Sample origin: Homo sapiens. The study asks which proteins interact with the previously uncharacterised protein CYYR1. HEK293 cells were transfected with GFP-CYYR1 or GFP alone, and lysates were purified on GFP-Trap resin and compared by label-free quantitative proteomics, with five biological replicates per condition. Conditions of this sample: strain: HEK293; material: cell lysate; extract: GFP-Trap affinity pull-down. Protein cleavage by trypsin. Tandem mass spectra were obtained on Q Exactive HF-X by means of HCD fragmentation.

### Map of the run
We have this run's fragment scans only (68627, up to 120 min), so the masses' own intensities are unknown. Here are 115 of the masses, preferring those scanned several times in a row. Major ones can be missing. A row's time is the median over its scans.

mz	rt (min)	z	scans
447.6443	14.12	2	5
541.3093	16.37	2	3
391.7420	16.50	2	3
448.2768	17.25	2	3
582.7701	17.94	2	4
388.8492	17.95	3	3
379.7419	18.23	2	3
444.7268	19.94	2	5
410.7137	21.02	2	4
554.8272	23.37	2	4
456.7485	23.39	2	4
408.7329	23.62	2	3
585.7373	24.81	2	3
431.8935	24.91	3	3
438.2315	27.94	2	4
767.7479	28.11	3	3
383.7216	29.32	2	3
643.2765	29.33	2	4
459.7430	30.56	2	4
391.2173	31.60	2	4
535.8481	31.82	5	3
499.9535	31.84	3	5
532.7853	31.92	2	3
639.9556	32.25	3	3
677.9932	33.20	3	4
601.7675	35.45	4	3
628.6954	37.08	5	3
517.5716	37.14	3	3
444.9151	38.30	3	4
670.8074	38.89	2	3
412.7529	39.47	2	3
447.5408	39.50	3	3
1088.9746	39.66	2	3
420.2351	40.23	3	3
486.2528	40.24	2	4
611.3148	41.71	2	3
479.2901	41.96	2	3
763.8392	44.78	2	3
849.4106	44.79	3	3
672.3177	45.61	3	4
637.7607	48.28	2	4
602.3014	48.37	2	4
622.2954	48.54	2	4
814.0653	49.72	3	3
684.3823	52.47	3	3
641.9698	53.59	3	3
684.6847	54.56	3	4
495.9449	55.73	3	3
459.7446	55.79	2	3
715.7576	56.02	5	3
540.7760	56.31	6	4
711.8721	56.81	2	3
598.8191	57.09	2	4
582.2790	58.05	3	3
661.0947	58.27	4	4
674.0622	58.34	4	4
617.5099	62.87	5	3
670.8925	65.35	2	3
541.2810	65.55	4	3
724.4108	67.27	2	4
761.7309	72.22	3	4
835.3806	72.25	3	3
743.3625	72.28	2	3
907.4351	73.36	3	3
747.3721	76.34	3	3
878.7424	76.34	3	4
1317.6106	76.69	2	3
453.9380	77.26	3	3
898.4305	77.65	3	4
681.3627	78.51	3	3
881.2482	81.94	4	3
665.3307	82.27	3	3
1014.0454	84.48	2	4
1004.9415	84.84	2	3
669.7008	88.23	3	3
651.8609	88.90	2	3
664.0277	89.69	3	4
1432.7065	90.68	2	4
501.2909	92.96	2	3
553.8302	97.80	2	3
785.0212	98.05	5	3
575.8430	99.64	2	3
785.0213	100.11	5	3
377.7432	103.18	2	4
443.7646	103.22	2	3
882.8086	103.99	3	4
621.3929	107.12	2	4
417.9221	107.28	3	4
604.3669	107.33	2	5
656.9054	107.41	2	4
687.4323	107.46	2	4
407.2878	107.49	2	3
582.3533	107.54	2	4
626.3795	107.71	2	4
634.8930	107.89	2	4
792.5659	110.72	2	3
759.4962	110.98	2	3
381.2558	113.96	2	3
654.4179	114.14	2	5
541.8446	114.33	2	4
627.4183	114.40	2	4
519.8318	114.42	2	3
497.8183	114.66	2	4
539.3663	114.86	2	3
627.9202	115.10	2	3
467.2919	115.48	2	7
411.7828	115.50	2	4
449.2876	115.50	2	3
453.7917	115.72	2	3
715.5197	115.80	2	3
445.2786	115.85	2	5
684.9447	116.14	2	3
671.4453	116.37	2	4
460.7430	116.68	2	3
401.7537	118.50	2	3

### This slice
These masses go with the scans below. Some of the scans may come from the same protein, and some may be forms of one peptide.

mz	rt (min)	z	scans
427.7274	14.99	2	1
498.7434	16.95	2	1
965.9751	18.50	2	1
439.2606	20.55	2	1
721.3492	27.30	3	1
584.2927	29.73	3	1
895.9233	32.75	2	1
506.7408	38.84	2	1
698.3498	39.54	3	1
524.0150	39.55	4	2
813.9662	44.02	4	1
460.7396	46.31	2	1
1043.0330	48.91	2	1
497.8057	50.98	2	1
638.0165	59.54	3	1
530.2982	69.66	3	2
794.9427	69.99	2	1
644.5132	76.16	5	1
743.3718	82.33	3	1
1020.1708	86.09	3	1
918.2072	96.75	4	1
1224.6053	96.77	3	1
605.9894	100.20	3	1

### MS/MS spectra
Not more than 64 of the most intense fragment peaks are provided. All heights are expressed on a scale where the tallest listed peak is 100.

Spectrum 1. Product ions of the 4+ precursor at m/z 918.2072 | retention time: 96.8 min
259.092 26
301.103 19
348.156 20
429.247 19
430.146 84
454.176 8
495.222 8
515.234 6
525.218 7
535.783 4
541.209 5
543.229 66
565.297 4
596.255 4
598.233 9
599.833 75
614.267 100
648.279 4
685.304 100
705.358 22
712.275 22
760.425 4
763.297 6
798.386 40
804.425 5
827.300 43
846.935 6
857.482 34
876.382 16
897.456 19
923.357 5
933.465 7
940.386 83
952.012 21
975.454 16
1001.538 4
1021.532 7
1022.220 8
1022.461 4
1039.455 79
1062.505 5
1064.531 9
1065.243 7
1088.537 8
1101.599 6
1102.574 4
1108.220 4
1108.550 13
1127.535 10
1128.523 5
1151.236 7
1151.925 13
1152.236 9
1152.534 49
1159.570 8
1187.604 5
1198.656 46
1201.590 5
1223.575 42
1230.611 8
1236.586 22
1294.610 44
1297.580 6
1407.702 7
Marked peaks: y6 = 760.425; y7 = 857.482; y7²⁺ = 429.247; y9 = 1101.599; y10 = 1198.656; y10²⁺ = 599.833; y14²⁺ = 846.935; y16²⁺ = 952.012; y17²⁺ = 1001.538; y26³⁺ = 1021.532; y27³⁺ = 1064.531; y28³⁺ = 1108.220; y29³⁺ = 1151.236; b3 = 348.156; b11 = 1297.580; b21²⁺ = 1236.586; int HIED = 495.222; int PIHIED = 705.358; y28³⁺+i = 1108.550
First choice: AFEMEFDLDKALEEVPIHIEDPPFPSLRQEK
Chance of being right: 90%

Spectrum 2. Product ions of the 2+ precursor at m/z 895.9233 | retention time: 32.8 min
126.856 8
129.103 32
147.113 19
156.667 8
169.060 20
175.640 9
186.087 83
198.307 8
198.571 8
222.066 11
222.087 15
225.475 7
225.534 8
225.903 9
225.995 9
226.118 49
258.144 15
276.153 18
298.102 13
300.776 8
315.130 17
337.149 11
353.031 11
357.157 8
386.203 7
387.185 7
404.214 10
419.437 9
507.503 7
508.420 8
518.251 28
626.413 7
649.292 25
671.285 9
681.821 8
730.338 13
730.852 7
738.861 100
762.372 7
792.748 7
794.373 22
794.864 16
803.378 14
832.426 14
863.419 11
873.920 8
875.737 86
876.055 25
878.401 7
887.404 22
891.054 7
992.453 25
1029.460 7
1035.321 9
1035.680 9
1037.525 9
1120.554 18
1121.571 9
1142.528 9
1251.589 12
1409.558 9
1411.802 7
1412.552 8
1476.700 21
Marked peaks: y1 = 147.113; y2 = 276.153; y3 = 404.214; y4 = 518.251; y5 = 649.292; y6 = 762.372; y7 = 863.419; y8 = 992.453; y9 = 1120.554; y10 = 1251.589; y12 = 1476.700; y12²⁺ = 738.861; y13²⁺ = 803.378; b2 = 186.087; b3 = 315.130; b6 = 671.285; b9 = 1029.460; b10 = 1142.528; y1-H2O = 129.103; y2-H2O = 258.144; y3-H2O = 386.203; y3-NH3 = 387.185; y11-NH3²⁺ = 681.821; y12-NH3²⁺ = 730.338; y13-H2O²⁺ = 794.373; y13-NH3²⁺ = 794.864; b2-NH3 = 169.060; b3-NH3 = 298.102; parent-NH3²⁺ = 887.404; int PQ = 226.118; int PQM = 357.157
First choice: GQEPQMKETIMNQEK
Chance of being right: 99%

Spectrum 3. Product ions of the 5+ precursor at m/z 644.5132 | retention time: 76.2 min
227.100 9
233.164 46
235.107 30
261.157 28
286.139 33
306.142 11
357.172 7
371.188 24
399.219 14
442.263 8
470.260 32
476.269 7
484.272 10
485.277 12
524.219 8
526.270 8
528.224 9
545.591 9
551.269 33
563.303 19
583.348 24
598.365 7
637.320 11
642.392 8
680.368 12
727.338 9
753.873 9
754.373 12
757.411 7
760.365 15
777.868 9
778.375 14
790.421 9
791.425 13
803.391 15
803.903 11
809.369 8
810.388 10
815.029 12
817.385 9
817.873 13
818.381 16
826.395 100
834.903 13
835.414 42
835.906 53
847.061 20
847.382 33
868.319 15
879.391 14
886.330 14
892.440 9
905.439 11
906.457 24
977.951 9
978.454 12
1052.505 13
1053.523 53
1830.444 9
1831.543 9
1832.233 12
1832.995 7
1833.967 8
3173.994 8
Marked peaks: y2 = 261.157; y4 = 526.270; y6 = 810.388; y11²⁺ = 727.338; y12²⁺ = 777.868; y13²⁺ = 826.395; y13³⁺ = 551.269; y16²⁺ = 977.951; y22³⁺ = 847.061; y23³⁺ = 879.391; b4 = 399.219; b5 = 470.260; b6 = 583.348; y13-H2O²⁺ = 817.385; y13-NH3²⁺ = 817.873; a5 = 442.263; int VDA = 286.139; int PTDVD = 528.224; y12²⁺+i = 778.375; y13-NH3²⁺+i = 818.381; y16²⁺+i = 978.454
First choice: AIVDALPPPCESACTVPTDVDKWFHHQKN
Chance of being right: 90%

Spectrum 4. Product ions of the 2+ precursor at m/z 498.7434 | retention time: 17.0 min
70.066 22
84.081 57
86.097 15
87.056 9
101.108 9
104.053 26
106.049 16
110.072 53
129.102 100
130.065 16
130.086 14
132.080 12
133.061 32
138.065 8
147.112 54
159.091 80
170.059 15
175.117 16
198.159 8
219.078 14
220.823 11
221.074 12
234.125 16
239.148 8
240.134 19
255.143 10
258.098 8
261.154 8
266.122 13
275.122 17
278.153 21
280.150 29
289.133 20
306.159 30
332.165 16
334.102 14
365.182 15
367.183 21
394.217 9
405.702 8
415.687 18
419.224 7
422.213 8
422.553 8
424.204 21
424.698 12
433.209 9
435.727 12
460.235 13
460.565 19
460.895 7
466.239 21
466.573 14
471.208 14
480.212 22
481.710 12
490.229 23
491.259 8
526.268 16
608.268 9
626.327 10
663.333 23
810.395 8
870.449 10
Compared with scan 3, this peptide measures about 2222.06 Da lighter. The peaks in common include scan 3's y2, y4 and y6.
Marked peaks: y1 = 133.061; y2 = 261.154; y4 = 526.268; y5 = 663.333; y5²⁺ = 332.165; y6 = 810.395; y6²⁺ = 405.702; b3 = 471.208; b4 = 608.268; b6-NH3²⁺ = 424.204; a2 = 306.159; parent-NH3²⁺ = 490.229; int HQK = 394.217; imm(K-NH3) = 84.081; imm(N) = 87.056; imm(K) = 101.108; imm(H) = 110.072; imm(W) = 159.091
First choice: WFHHQKN
Chance of being right: 99%

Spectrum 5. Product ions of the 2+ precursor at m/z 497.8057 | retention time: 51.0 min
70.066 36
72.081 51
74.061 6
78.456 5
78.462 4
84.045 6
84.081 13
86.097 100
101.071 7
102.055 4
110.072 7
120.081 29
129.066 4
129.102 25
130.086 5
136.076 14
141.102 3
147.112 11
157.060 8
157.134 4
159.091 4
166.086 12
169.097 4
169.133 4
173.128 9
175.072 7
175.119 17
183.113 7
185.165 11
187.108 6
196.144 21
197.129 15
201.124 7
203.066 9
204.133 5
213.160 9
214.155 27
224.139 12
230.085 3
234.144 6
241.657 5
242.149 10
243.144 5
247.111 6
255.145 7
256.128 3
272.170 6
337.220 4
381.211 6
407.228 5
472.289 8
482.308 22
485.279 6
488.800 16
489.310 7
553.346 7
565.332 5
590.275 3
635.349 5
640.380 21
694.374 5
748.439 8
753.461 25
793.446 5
Marked peaks: y1 = 175.119; y2 = 272.170; y4 = 482.308; y4²⁺ = 241.657; y5 = 553.346; y6 = 640.380; y7 = 753.461; b2 = 242.149; y2-NH3 = 255.145; b2-H2O = 224.139; b3-H2O = 337.220; a1 = 101.071; a2 = 214.155; parent-H2O²⁺ = 488.800; int AP-CO = 141.102; int AP = 169.097; int LS-CO = 173.128; int LS-H2O = 183.113; int LS = 201.124; int SAP = 256.128; imm(P) = 70.066; imm(Q-NH3) = 84.045; imm(L/I) = 86.097
First choice: QILSAPLPR
Chance of being right: 99%
Probably co-isolated: SDVEAIFSK, 2+, precursor 498.25. Ions: y1 = 147.112; b2 = 203.066; y2 = 234.144; y3 = 381.211; y5 = 565.332; y6 = 694.374; y7 = 793.446

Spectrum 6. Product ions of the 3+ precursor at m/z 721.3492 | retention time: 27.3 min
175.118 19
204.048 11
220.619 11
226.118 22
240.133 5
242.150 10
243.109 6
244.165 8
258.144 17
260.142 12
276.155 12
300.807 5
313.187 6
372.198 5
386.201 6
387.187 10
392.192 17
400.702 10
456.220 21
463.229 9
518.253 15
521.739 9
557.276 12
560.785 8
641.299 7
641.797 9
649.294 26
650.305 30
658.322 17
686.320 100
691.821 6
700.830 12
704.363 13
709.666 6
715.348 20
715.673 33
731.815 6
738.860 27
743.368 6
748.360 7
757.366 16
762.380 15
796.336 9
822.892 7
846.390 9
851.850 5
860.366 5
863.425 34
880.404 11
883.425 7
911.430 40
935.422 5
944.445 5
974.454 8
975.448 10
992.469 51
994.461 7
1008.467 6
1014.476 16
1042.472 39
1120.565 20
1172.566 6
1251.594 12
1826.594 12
Relative to scan 2, this peptide measures about 371.19 Da heavier. Shared peaks include that scan's y4, y5, y6, y7, y8, y9, y10 and y12²⁺. Shifted by that mass: scan 2's b2 to 557.276 (b6 here), b3 to 686.320 (b7 here), b6 to 1042.472 (b10 here).
Marked peaks: y2 = 276.155; y4 = 518.253; y5 = 649.294; y6 = 762.380; y7 = 863.425; y8 = 992.469; y9 = 1120.565; y9²⁺ = 560.785; y10 = 1251.594; y12²⁺ = 738.860; b4 = 372.198; b6 = 557.276; b7 = 686.320; b8²⁺ = 392.192; b9 = 911.430; b9²⁺ = 456.220; b10 = 1042.472; b10²⁺ = 521.739; b12²⁺ = 650.305; b13²⁺ = 700.830; b14²⁺ = 757.366; b15²⁺ = 822.892; b18²⁺ = 1008.467; y2-H2O = 258.144; y3-H2O = 386.201; y3-NH3 = 387.187; y7-NH3 = 846.390; y8-H2O = 974.454; y8-NH3 = 975.448; b12-H2O²⁺ = 641.299; b12-NH3²⁺ = 641.797; b13-H2O²⁺ = 691.821; b14-H2O²⁺ = 748.360; b17-NH3²⁺ = 935.422; a7 = 658.322; a10 = 1014.476; parent-H2O³⁺ = 715.348; parent-NH3³⁺ = 715.673; int PQ = 226.118; int NQ = 243.109; int MK = 260.142
First choice: GGTRGQEPQMKETIMNQEK
Chance of being right: 99%

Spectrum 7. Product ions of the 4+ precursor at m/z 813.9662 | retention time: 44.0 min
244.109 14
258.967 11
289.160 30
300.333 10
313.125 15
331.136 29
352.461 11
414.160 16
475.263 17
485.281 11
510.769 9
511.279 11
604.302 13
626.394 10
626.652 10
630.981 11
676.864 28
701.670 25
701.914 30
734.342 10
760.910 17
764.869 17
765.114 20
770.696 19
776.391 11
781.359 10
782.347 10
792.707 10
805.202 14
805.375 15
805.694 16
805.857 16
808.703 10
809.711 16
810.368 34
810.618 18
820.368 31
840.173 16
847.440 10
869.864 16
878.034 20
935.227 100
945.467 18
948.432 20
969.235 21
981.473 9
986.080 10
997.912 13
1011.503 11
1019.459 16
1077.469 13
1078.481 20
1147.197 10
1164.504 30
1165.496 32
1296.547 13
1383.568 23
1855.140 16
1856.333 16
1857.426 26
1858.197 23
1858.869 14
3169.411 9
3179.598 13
Marked peaks: y16²⁺ = 878.034; y21²⁺ = 1147.197; y21³⁺ = 765.114; y23³⁺ = 840.173; y26³⁺ = 935.227; y28³⁺ = 997.912; parent-NH3⁴⁺ = 809.711
First choice: SSSSTPTSPKPLLQSPKPSLAARPVIPQKPR
Chance of being right: 60%
Other contenders: anything else (40%)

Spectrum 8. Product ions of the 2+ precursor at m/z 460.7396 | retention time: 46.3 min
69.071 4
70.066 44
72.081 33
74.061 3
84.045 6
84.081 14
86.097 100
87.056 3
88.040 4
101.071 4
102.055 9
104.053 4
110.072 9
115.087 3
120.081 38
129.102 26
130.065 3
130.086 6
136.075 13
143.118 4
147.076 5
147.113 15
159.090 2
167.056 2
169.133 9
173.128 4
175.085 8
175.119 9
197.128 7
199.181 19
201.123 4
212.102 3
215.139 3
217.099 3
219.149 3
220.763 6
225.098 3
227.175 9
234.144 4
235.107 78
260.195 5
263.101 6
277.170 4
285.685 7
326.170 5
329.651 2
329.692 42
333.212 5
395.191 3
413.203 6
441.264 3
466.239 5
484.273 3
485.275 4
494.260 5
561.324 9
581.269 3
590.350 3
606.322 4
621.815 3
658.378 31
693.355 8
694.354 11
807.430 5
Marked peaks: y1 = 147.113; y3 = 333.212; y5 = 561.324; y6 = 658.378; y6²⁺ = 329.692; b2 = 263.101; y1-H2O = 129.102; y1-NH3 = 130.086; a1 = 88.040; a2 = 235.107; int PV-CO = 169.133; int PV = 197.128; int PVE = 326.170; int PVES = 413.203; imm(P) = 70.066; imm(V) = 72.081; imm(E-H2O) = 84.045; imm(K-NH3) = 84.081; imm(E) = 102.055; imm(F) = 120.081
First choice: DFPVESVK
Chance of being right: 90%

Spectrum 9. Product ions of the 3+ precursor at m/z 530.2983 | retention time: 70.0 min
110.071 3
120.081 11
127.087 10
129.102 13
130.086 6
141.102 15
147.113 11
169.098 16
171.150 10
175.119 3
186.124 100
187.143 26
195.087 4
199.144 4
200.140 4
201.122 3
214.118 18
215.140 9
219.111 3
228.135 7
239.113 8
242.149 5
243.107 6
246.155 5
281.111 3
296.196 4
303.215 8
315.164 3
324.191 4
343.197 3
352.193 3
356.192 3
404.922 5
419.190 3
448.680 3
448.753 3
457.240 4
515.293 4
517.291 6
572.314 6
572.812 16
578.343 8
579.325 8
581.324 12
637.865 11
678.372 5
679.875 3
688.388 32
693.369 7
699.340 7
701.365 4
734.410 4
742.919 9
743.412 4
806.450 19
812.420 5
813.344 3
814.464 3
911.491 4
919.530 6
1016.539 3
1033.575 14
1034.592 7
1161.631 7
Marked peaks: y1 = 147.113; y4 = 578.343; y5 = 693.369; y6 = 806.450; y7 = 919.530; y8 = 1033.575; y8²⁺ = 517.291; y9 = 1161.631; y9²⁺ = 581.324; y10²⁺ = 637.865; y11²⁺ = 688.388; b2 = 214.118; b3 = 315.164; y1-H2O = 129.102; y1-NH3 = 130.086; y8-NH3 = 1016.539; y9-H2O²⁺ = 572.314; y9-NH3²⁺ = 572.812; y11-NH3²⁺ = 679.875; a2 = 186.124; int TL-CO = 187.143; int NI-CO = 200.140; int VT = 201.122; int TL = 215.140; int NI = 228.135; int LQ = 242.149; int QN = 243.107; int TLQ = 343.197; int LQN = 356.192; int TLQN = 457.240; imm(F) = 120.081
First choice: NVTLQNIIDRFQK
Chance of being right: 99%

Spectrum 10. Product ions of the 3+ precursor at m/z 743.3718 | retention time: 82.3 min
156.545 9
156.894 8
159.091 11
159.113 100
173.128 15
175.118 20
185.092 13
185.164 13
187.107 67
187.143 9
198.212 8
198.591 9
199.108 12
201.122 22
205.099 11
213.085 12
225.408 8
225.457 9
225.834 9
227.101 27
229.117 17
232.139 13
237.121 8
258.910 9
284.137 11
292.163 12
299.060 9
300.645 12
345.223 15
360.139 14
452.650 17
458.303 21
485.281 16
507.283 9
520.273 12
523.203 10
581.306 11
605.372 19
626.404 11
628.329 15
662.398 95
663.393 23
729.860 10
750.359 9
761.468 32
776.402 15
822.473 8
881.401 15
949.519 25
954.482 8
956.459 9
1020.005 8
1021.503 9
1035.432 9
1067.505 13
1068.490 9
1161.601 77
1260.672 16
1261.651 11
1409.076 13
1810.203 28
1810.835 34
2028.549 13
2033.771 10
Marked peaks: y1 = 175.118; y2 = 232.139; y3 = 345.223; y4 = 458.303; y5 = 605.372; y6 = 662.398; y7 = 761.468; y9 = 949.519; y11 = 1161.601; y11²⁺ = 581.306; y12 = 1260.672; y18²⁺ = 1021.503; b2 = 187.107; b9 = 1067.505; a2 = 159.113; int PD-CO = 185.092; int PD = 213.085; int YK = 292.163; int TEE = 360.139; int EYKV = 520.273; int TEEY = 523.203
First choice: SVMTEEYKVPDGMVGFIIGR
Chance of being right: 99%

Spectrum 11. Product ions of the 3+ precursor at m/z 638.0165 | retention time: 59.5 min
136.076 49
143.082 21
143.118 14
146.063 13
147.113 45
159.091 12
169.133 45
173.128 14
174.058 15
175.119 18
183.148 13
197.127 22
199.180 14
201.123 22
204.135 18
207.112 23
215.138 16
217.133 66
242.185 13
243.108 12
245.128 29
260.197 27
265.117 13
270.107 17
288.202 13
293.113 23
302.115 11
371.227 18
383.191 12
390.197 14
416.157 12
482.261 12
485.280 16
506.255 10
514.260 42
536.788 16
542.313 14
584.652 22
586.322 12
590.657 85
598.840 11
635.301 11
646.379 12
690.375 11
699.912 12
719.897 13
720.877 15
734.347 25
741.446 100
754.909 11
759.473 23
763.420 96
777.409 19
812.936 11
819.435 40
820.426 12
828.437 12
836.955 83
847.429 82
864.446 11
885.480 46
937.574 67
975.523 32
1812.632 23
Marked peaks: y1 = 147.113; y3 = 390.197; y9²⁺ = 598.840; y11²⁺ = 719.897; y12²⁺ = 763.420; y13²⁺ = 836.955; y14²⁺ = 885.480; y14³⁺ = 590.657; b2 = 143.082; y12-NH3²⁺ = 754.909; y13-NH3²⁺ = 828.437; imm(Y) = 136.076
First choice: AAPFSLEYRVFLKNEK
Chance of being right: 90%
Probably co-isolated: RIEDYGLKPVPGDLVLK, 3+, precursor 638.04. Ions: y2 = 260.197; b4 = 514.260; b6 = 734.347; y7 = 741.446; b7 = 847.429; y9 = 937.574; b8 = 975.523

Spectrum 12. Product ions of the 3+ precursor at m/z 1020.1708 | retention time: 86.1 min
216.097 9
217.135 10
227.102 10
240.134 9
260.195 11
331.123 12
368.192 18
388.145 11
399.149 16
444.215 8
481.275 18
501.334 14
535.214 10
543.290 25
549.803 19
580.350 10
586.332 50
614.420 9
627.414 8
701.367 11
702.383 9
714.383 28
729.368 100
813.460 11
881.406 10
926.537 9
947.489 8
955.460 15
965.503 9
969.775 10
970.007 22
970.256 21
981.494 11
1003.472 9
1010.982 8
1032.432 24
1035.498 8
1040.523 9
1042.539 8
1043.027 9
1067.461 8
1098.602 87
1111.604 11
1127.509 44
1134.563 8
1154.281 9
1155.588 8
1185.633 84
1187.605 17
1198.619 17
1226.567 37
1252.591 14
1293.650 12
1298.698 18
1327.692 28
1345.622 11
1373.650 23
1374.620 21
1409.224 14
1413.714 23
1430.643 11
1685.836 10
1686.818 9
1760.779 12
Marked peaks: y2 = 260.195; y4 = 501.334; y5 = 614.420; y9 = 1098.602; y9²⁺ = 549.803; y10 = 1185.633; y11 = 1298.698; y12 = 1413.714; y15 = 1685.836; b4 = 444.215; b5 = 543.290; b6 = 729.368; b8 = 955.460; b10 = 1127.509; b11 = 1226.567; b12 = 1373.650; b13 = 1430.643; b16 = 1760.779; a6 = 701.367; int SQ = 216.097; int PE = 227.102; int SQD = 331.123; int GSQD = 388.145; int PEGD = 399.149
First choice: SAREVWPEGDVFGSQDISPEEEIQLLK
Chance of being right: 99%

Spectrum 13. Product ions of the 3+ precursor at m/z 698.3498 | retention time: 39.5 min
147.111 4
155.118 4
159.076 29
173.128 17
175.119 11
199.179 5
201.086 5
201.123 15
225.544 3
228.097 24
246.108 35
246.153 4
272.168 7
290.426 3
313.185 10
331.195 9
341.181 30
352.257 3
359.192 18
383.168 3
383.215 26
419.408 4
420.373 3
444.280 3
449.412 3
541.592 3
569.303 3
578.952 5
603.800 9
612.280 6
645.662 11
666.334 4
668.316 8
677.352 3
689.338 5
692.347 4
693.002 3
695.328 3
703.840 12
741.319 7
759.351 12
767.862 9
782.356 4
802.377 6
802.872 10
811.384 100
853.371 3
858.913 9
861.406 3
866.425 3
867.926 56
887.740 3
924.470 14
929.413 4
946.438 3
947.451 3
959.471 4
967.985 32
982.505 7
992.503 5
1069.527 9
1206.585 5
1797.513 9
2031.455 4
Marked peaks: y1 = 175.119; y2 = 246.153; y3 = 383.215; y5 = 612.280; y6 = 741.319; y8 = 982.505; y9 = 1069.527; y10 = 1206.585; y10²⁺ = 603.800; y11²⁺ = 668.316; y12²⁺ = 703.840; y13²⁺ = 767.862; y14²⁺ = 811.384; y15²⁺ = 867.926; y16²⁺ = 924.470; y17²⁺ = 967.985; y17³⁺ = 645.662; b2 = 159.076; b3 = 246.108; b4 = 359.192; y12-NH3²⁺ = 695.328; y13-NH3²⁺ = 759.351; y14-H2O²⁺ = 802.377; y14-NH3²⁺ = 802.872; y15-H2O²⁺ = 858.913; y17-NH3²⁺ = 959.471; b3-H2O = 228.097; b4-H2O = 341.181; a4 = 331.195; parent-H2O³⁺ = 692.347; int SL-CO = 173.128; int AE = 201.086; int SL = 201.123
First choice: SASLISQAEHSLKENDHAR
Chance of being right: 99%

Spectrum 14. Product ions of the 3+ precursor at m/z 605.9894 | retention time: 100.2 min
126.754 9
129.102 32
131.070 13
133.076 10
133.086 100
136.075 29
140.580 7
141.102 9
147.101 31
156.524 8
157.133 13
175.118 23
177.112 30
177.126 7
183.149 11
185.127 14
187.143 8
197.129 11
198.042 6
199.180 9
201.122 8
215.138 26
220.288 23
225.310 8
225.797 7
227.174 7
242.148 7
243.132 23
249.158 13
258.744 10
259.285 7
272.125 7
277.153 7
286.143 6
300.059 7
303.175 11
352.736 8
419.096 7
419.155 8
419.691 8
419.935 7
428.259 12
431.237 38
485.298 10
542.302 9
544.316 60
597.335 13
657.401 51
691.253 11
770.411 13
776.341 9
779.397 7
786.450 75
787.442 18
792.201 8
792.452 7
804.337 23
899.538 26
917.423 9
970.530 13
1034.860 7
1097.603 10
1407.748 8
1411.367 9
Marked peaks: y1 = 175.118; y2 = 303.175; y3 = 431.237; y4 = 544.316; y5 = 657.401; y6 = 786.450; y7 = 899.538; b2 = 215.138; b6 = 691.253; b7 = 804.337; b8 = 917.423; b2-H2O = 197.129; a2 = 187.143; a7 = 776.341
First choice: LTEECDLLIEIIQQR
Chance of being right: 99%

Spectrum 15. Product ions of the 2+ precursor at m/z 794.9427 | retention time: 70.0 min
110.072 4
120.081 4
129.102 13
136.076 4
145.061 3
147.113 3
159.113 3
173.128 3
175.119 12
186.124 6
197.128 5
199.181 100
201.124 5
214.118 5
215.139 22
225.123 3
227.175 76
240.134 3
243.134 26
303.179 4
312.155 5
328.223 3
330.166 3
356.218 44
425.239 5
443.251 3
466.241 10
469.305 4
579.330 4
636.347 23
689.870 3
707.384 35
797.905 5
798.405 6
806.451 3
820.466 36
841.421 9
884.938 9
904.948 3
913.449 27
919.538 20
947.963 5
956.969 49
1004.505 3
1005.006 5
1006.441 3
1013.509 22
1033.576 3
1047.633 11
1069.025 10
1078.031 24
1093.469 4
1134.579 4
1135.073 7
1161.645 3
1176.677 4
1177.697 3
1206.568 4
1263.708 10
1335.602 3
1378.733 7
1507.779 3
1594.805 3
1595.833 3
The same neutral mass as scan 9, in a different charge state and at about the same time. The peaks in common include that scan's b2, y1, y6, y7, y8 and y9.
Marked peaks: y1 = 147.113; y6 = 806.451; y7 = 919.538; y8 = 1033.576; y9 = 1161.645; b2 = 214.118; y1-H2O = 129.102; a2 = 186.124; imm(F) = 120.081
First choice: NVTLQNIIDRFQK
Chance of being right: 90%

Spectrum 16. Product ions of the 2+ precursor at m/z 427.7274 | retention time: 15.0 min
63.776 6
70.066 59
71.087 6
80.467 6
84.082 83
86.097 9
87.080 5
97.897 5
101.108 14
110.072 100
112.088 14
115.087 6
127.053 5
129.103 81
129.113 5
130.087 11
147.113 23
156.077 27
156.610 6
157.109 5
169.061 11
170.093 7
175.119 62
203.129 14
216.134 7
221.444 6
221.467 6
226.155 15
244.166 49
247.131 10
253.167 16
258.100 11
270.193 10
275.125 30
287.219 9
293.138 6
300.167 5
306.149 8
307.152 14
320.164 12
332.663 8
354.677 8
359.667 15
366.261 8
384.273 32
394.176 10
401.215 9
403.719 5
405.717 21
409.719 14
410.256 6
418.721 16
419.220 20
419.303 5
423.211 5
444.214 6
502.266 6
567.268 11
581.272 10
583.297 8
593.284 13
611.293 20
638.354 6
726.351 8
Marked peaks: y1 = 175.119; y3 = 401.215; y4 = 502.266; y5²⁺ = 320.164; y6 = 726.351; b2 = 216.134; y1-H2O = 157.109; y6-H2O²⁺ = 354.677; a1 = 101.108; parent-H2O²⁺ = 418.721; imm(P) = 70.066; imm(K-NH3) = 84.082; imm(H) = 110.072; imm(R-NH3) = 112.088; imm(R) = 129.113
First choice: KSHTPER
Chance of being right: 80%
Other contenders: anything else (20%)

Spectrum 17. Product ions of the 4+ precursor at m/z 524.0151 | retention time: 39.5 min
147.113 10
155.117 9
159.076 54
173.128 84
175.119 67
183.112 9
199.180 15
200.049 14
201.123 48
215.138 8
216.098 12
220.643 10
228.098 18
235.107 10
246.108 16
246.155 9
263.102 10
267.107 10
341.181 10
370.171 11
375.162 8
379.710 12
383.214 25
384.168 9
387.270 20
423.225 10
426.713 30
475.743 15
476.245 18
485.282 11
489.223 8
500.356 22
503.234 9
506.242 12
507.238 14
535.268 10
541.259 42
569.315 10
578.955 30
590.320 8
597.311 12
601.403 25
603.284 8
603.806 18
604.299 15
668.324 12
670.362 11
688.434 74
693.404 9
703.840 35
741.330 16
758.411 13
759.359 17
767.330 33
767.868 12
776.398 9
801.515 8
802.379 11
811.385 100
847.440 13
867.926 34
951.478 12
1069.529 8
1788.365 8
Same neutral mass as scan 13, at another charge and at about the same time. The peaks in common include scan 13's y6, y9, y10²⁺, y11²⁺, y12²⁺, y13²⁺, y14²⁺ and y15²⁺.
Marked peaks: y1 = 175.119; y2 = 246.155; y3 = 383.214; y6 = 741.330; y9 = 1069.529; y9²⁺ = 535.268; y10²⁺ = 603.806; y11²⁺ = 668.324; y12²⁺ = 703.840; y13²⁺ = 767.868; y14²⁺ = 811.385; y14³⁺ = 541.259; y15²⁺ = 867.926; y15³⁺ = 578.955; b2 = 159.076; b3 = 246.108; b8 = 758.411; y13-NH3²⁺ = 759.359; y14-H2O²⁺ = 802.379; b3-H2O = 228.098; b4-H2O = 341.181; b12-NH3²⁺ = 604.299; int SL-CO = 173.128; int SL-H2O = 183.112; int SL = 201.123; int SQ = 216.098; int EH = 267.107
First choice: SASLISQAEHSLKENDHAR
Chance of being right: 99%

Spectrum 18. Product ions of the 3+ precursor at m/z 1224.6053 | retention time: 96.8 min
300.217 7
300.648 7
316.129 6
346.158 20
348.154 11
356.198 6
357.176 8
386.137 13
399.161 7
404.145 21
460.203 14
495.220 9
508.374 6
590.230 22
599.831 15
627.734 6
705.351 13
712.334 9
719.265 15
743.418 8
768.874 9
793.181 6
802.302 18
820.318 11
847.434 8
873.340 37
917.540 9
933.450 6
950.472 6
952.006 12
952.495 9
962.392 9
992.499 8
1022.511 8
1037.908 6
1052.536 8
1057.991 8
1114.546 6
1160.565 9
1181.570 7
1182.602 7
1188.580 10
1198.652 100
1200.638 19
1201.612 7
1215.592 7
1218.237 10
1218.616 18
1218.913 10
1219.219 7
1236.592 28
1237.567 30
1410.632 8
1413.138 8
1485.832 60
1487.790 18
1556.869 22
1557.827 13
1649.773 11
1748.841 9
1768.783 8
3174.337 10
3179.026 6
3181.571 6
Marked peaks: y10 = 1198.652; y10²⁺ = 599.831; y16²⁺ = 952.006; b3 = 348.154; b19²⁺ = 1114.546; b21²⁺ = 1236.592; b5-H2O = 590.230; int HIED = 495.220; int PIHIED = 705.351
First choice: AFEMEFDLDKALEEVPIHIEDPPFPSLRQEK selected as M+2
Chance of being right: 60%
Other contenders: anything else (40%)

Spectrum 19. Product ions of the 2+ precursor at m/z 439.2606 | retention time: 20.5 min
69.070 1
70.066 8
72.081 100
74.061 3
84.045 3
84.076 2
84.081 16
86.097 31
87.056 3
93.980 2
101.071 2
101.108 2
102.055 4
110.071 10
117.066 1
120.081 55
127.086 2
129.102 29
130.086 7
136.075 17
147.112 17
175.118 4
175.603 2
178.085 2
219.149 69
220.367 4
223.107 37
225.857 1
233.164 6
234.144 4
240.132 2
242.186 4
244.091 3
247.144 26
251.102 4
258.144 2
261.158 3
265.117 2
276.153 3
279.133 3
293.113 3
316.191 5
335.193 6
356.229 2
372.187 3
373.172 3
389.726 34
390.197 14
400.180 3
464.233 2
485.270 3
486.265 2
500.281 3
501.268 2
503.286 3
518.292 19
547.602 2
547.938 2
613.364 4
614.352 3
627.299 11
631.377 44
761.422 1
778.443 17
Marked peaks: y1 = 147.112; y2 = 276.153; y3 = 390.197; y4 = 518.292; y5 = 631.377; y5²⁺ = 316.191; y6 = 778.443; y6²⁺ = 389.726; b2 = 247.144; y1-H2O = 129.102; y1-NH3 = 130.086; y2-H2O = 258.144; y3-H2O = 372.187; y3-NH3 = 373.172; y4-H2O = 500.281; y4-NH3 = 501.268; y5-H2O = 613.364; y5-NH3 = 614.352; y6-NH3 = 761.422; a2 = 219.149; int FL-CO = 233.164; int LK = 242.186; int NE = 244.091; int FL = 261.158; int LKN = 356.229; int LKNE = 485.270; imm(V) = 72.081; imm(E-H2O) = 84.045; imm(K-NH3) = 84.081; imm(L/I) = 86.097; imm(N) = 87.056; imm(K) = 101.108; imm(E) = 102.055; imm(F) = 120.081
First choice: VFLKNEK
Chance of being right: 99%

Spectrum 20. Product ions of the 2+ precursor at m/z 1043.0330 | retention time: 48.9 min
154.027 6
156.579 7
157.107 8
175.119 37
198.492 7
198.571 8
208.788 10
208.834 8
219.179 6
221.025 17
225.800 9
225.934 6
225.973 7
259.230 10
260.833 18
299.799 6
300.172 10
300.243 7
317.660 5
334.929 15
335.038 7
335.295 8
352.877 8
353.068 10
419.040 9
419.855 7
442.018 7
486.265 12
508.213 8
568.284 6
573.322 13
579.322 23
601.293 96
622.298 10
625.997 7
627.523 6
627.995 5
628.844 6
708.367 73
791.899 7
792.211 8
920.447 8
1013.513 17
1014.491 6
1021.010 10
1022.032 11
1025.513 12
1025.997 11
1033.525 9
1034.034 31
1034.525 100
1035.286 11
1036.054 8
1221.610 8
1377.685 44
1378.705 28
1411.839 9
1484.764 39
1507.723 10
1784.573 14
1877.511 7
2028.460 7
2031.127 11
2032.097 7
Marked peaks: y1 = 175.119; y5 = 579.322; y6 = 708.367; y13 = 1484.764; b4 = 486.265; b5 = 601.293; b8 = 920.447; b9 = 1033.525; b12 = 1377.685; y1-H2O = 157.107; y14-NH3²⁺ = 791.899; parent-H2O²⁺ = 1034.034; parent-NH3²⁺ = 1034.525
First choice: RLSEDYGVLKTDEGIAYR
Chance of being right: 90%

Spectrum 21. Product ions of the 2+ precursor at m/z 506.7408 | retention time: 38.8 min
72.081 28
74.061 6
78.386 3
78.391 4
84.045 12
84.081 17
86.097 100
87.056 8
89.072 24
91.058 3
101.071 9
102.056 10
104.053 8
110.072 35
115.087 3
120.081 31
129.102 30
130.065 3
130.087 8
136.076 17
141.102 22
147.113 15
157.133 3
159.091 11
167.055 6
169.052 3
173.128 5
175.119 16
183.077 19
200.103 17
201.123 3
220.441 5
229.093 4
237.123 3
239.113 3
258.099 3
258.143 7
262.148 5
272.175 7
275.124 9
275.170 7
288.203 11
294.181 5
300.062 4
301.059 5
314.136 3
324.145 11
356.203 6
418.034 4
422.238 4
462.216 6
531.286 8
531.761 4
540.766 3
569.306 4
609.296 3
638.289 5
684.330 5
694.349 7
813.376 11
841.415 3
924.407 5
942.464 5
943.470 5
Marked peaks: y1 = 147.113; y2 = 275.170; y3 = 422.238; y4 = 569.306; y5 = 684.330; y6 = 813.376; b2 = 200.103; y1-H2O = 129.102; y1-NH3 = 130.087; y2-NH3 = 258.143; y7-NH3 = 924.407; y7-H2O²⁺ = 462.216; b2-NH3 = 183.077; imm(E-H2O) = 84.045; imm(K-NH3) = 84.081; imm(Q) = 101.071; imm(E) = 102.056; imm(F) = 120.081
First choice: AQEDFFQK
Chance of being right: 99%

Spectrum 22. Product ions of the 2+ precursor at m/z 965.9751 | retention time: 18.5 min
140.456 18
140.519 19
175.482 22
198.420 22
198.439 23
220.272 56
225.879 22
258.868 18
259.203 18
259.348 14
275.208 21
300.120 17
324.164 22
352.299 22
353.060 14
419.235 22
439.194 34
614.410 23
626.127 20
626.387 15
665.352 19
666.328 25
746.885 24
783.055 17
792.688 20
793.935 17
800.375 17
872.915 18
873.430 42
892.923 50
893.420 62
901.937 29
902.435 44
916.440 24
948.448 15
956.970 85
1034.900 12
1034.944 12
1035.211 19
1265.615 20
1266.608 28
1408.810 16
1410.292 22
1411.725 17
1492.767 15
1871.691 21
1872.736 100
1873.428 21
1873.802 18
Marked peaks: y2 = 275.208; y6 = 665.352; y11 = 1265.615; y13 = 1492.767; y13²⁺ = 746.885; y15²⁺ = 872.915; y16²⁺ = 916.440; b3 = 324.164; b4 = 439.194; b6 = 666.328; b11 = 1266.608; b16²⁺ = 892.923; parent-H2O²⁺ = 956.970; b16²⁺+i = 893.420
First choice: VSHDNLTVERDESSSKK
Chance of being right: 99%

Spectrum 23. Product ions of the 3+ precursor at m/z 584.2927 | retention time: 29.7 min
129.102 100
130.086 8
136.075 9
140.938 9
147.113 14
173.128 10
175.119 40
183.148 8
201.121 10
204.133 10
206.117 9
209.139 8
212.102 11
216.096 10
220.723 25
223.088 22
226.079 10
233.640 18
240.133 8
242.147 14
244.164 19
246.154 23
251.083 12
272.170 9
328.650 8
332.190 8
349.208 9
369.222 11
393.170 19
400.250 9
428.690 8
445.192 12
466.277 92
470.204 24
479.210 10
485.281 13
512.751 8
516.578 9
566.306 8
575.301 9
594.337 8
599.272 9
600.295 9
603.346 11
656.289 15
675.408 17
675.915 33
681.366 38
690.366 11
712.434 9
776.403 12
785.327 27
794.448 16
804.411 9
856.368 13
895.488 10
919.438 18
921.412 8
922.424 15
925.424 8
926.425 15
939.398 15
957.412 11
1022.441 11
Marked peaks: y1 = 175.119; y2 = 272.170; y3 = 369.222; y4 = 466.277; y4²⁺ = 233.640; y5 = 594.337; y6 = 681.366; y7 = 794.448; y8 = 895.488; b5 = 445.192; b7 = 599.272; b8 = 656.289; b8²⁺ = 328.650; b9 = 785.327; b9²⁺ = 393.170; b10 = 856.368; b10²⁺ = 428.690; b11 = 957.412; b11²⁺ = 479.210; b11-H2O = 939.398; b11-H2O²⁺ = 470.204; int LS-CO = 173.128; int LS = 201.121; int PGG = 212.102; int SQ = 216.096
First choice: ARGGCPGGEATLSQPPPR
Chance of being right: 99%

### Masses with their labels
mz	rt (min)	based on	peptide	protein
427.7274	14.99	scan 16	KSHTPER (uncertain)	MID1 (or a close relative), if the peptide is right
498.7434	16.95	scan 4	WFHHQKN	PPA1
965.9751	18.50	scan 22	VSHDNLTVERDESSSKK	MID1
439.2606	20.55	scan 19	VFLKNEK	PPA1
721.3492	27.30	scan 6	GGTRGQEPQMKETIMNQEK	BTF3
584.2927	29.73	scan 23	ARGGCPGGEATLSQPPPR	BTF3
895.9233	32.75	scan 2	GQEPQMKETIMNQEK	BTF3
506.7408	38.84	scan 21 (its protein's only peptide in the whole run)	AQEDFFQK	EPM2A (rests on one peptide)
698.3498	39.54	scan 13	SASLISQAEHSLKENDHAR	MID1
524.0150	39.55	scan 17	SASLISQAEHSLKENDHAR	MID1
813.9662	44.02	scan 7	SSSSTPTSPKPLLQSPKPSLAARPVIPQKPR (uncertain)	CARMIL1, if the peptide is right
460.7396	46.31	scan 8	DFPVESVK	PNN
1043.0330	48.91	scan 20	RLSEDYGVLKTDEGIAYR	PRDX2
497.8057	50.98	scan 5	QILSAPLPR	TIMELESS
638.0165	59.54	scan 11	AAPFSLEYRVFLKNEK	PPA1
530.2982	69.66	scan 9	NVTLQNIIDRFQK	MID1 (or a close relative)
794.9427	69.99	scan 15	NVTLQNIIDRFQK	MID1 (or a close relative)
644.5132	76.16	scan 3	AIVDALPPPCESACTVPTDVDKWFHHQKN	PPA1
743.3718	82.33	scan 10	SVMTEEYKVPDGMVGFIIGR	FUBP1
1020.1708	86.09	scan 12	SAREVWPEGDVFGSQDISPEEEIQLLK	TIMELESS
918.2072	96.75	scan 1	AFEMEFDLDKALEEVPIHIEDPPFPSLRQEK	CARMIL1
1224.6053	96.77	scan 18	AFEMEFDLDKALEEVPIHIEDPPFPSLRQEK selected as M+2 (uncertain)	CARMIL1, if the peptide is right
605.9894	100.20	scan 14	LTEECDLLIEIIQQR	MID1

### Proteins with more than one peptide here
- Scans 2, 6 and 23: 3 peptides of Transcription factor BTF3 (BTF3, P20290). These scans cover residues 18-54 of its 206 residues.
- Scans 3, 4, 11 and 19: 4 peptides of Inorganic pyrophosphatase (PPA1, Q15181). These scans cover residues 10-25 and 261-289 of its 289 residues.
- Scans 5 and 12: 2 peptides of Protein timeless homolog (TIMELESS, Q9UNS1). These scans cover residues 621-656 of its 1208 residues.
- Scans 9, 13, 14, 15, 17 and 22: 4 peptides of E3 ubiquitin-protein ligase Midline-1 (MID1, O15344). These scans cover residues 76-88, 262-276, 309-327 and 499-515 of its 667 residues. 1 of the peptides could also come from a close relative. Scan 16 may belong here too.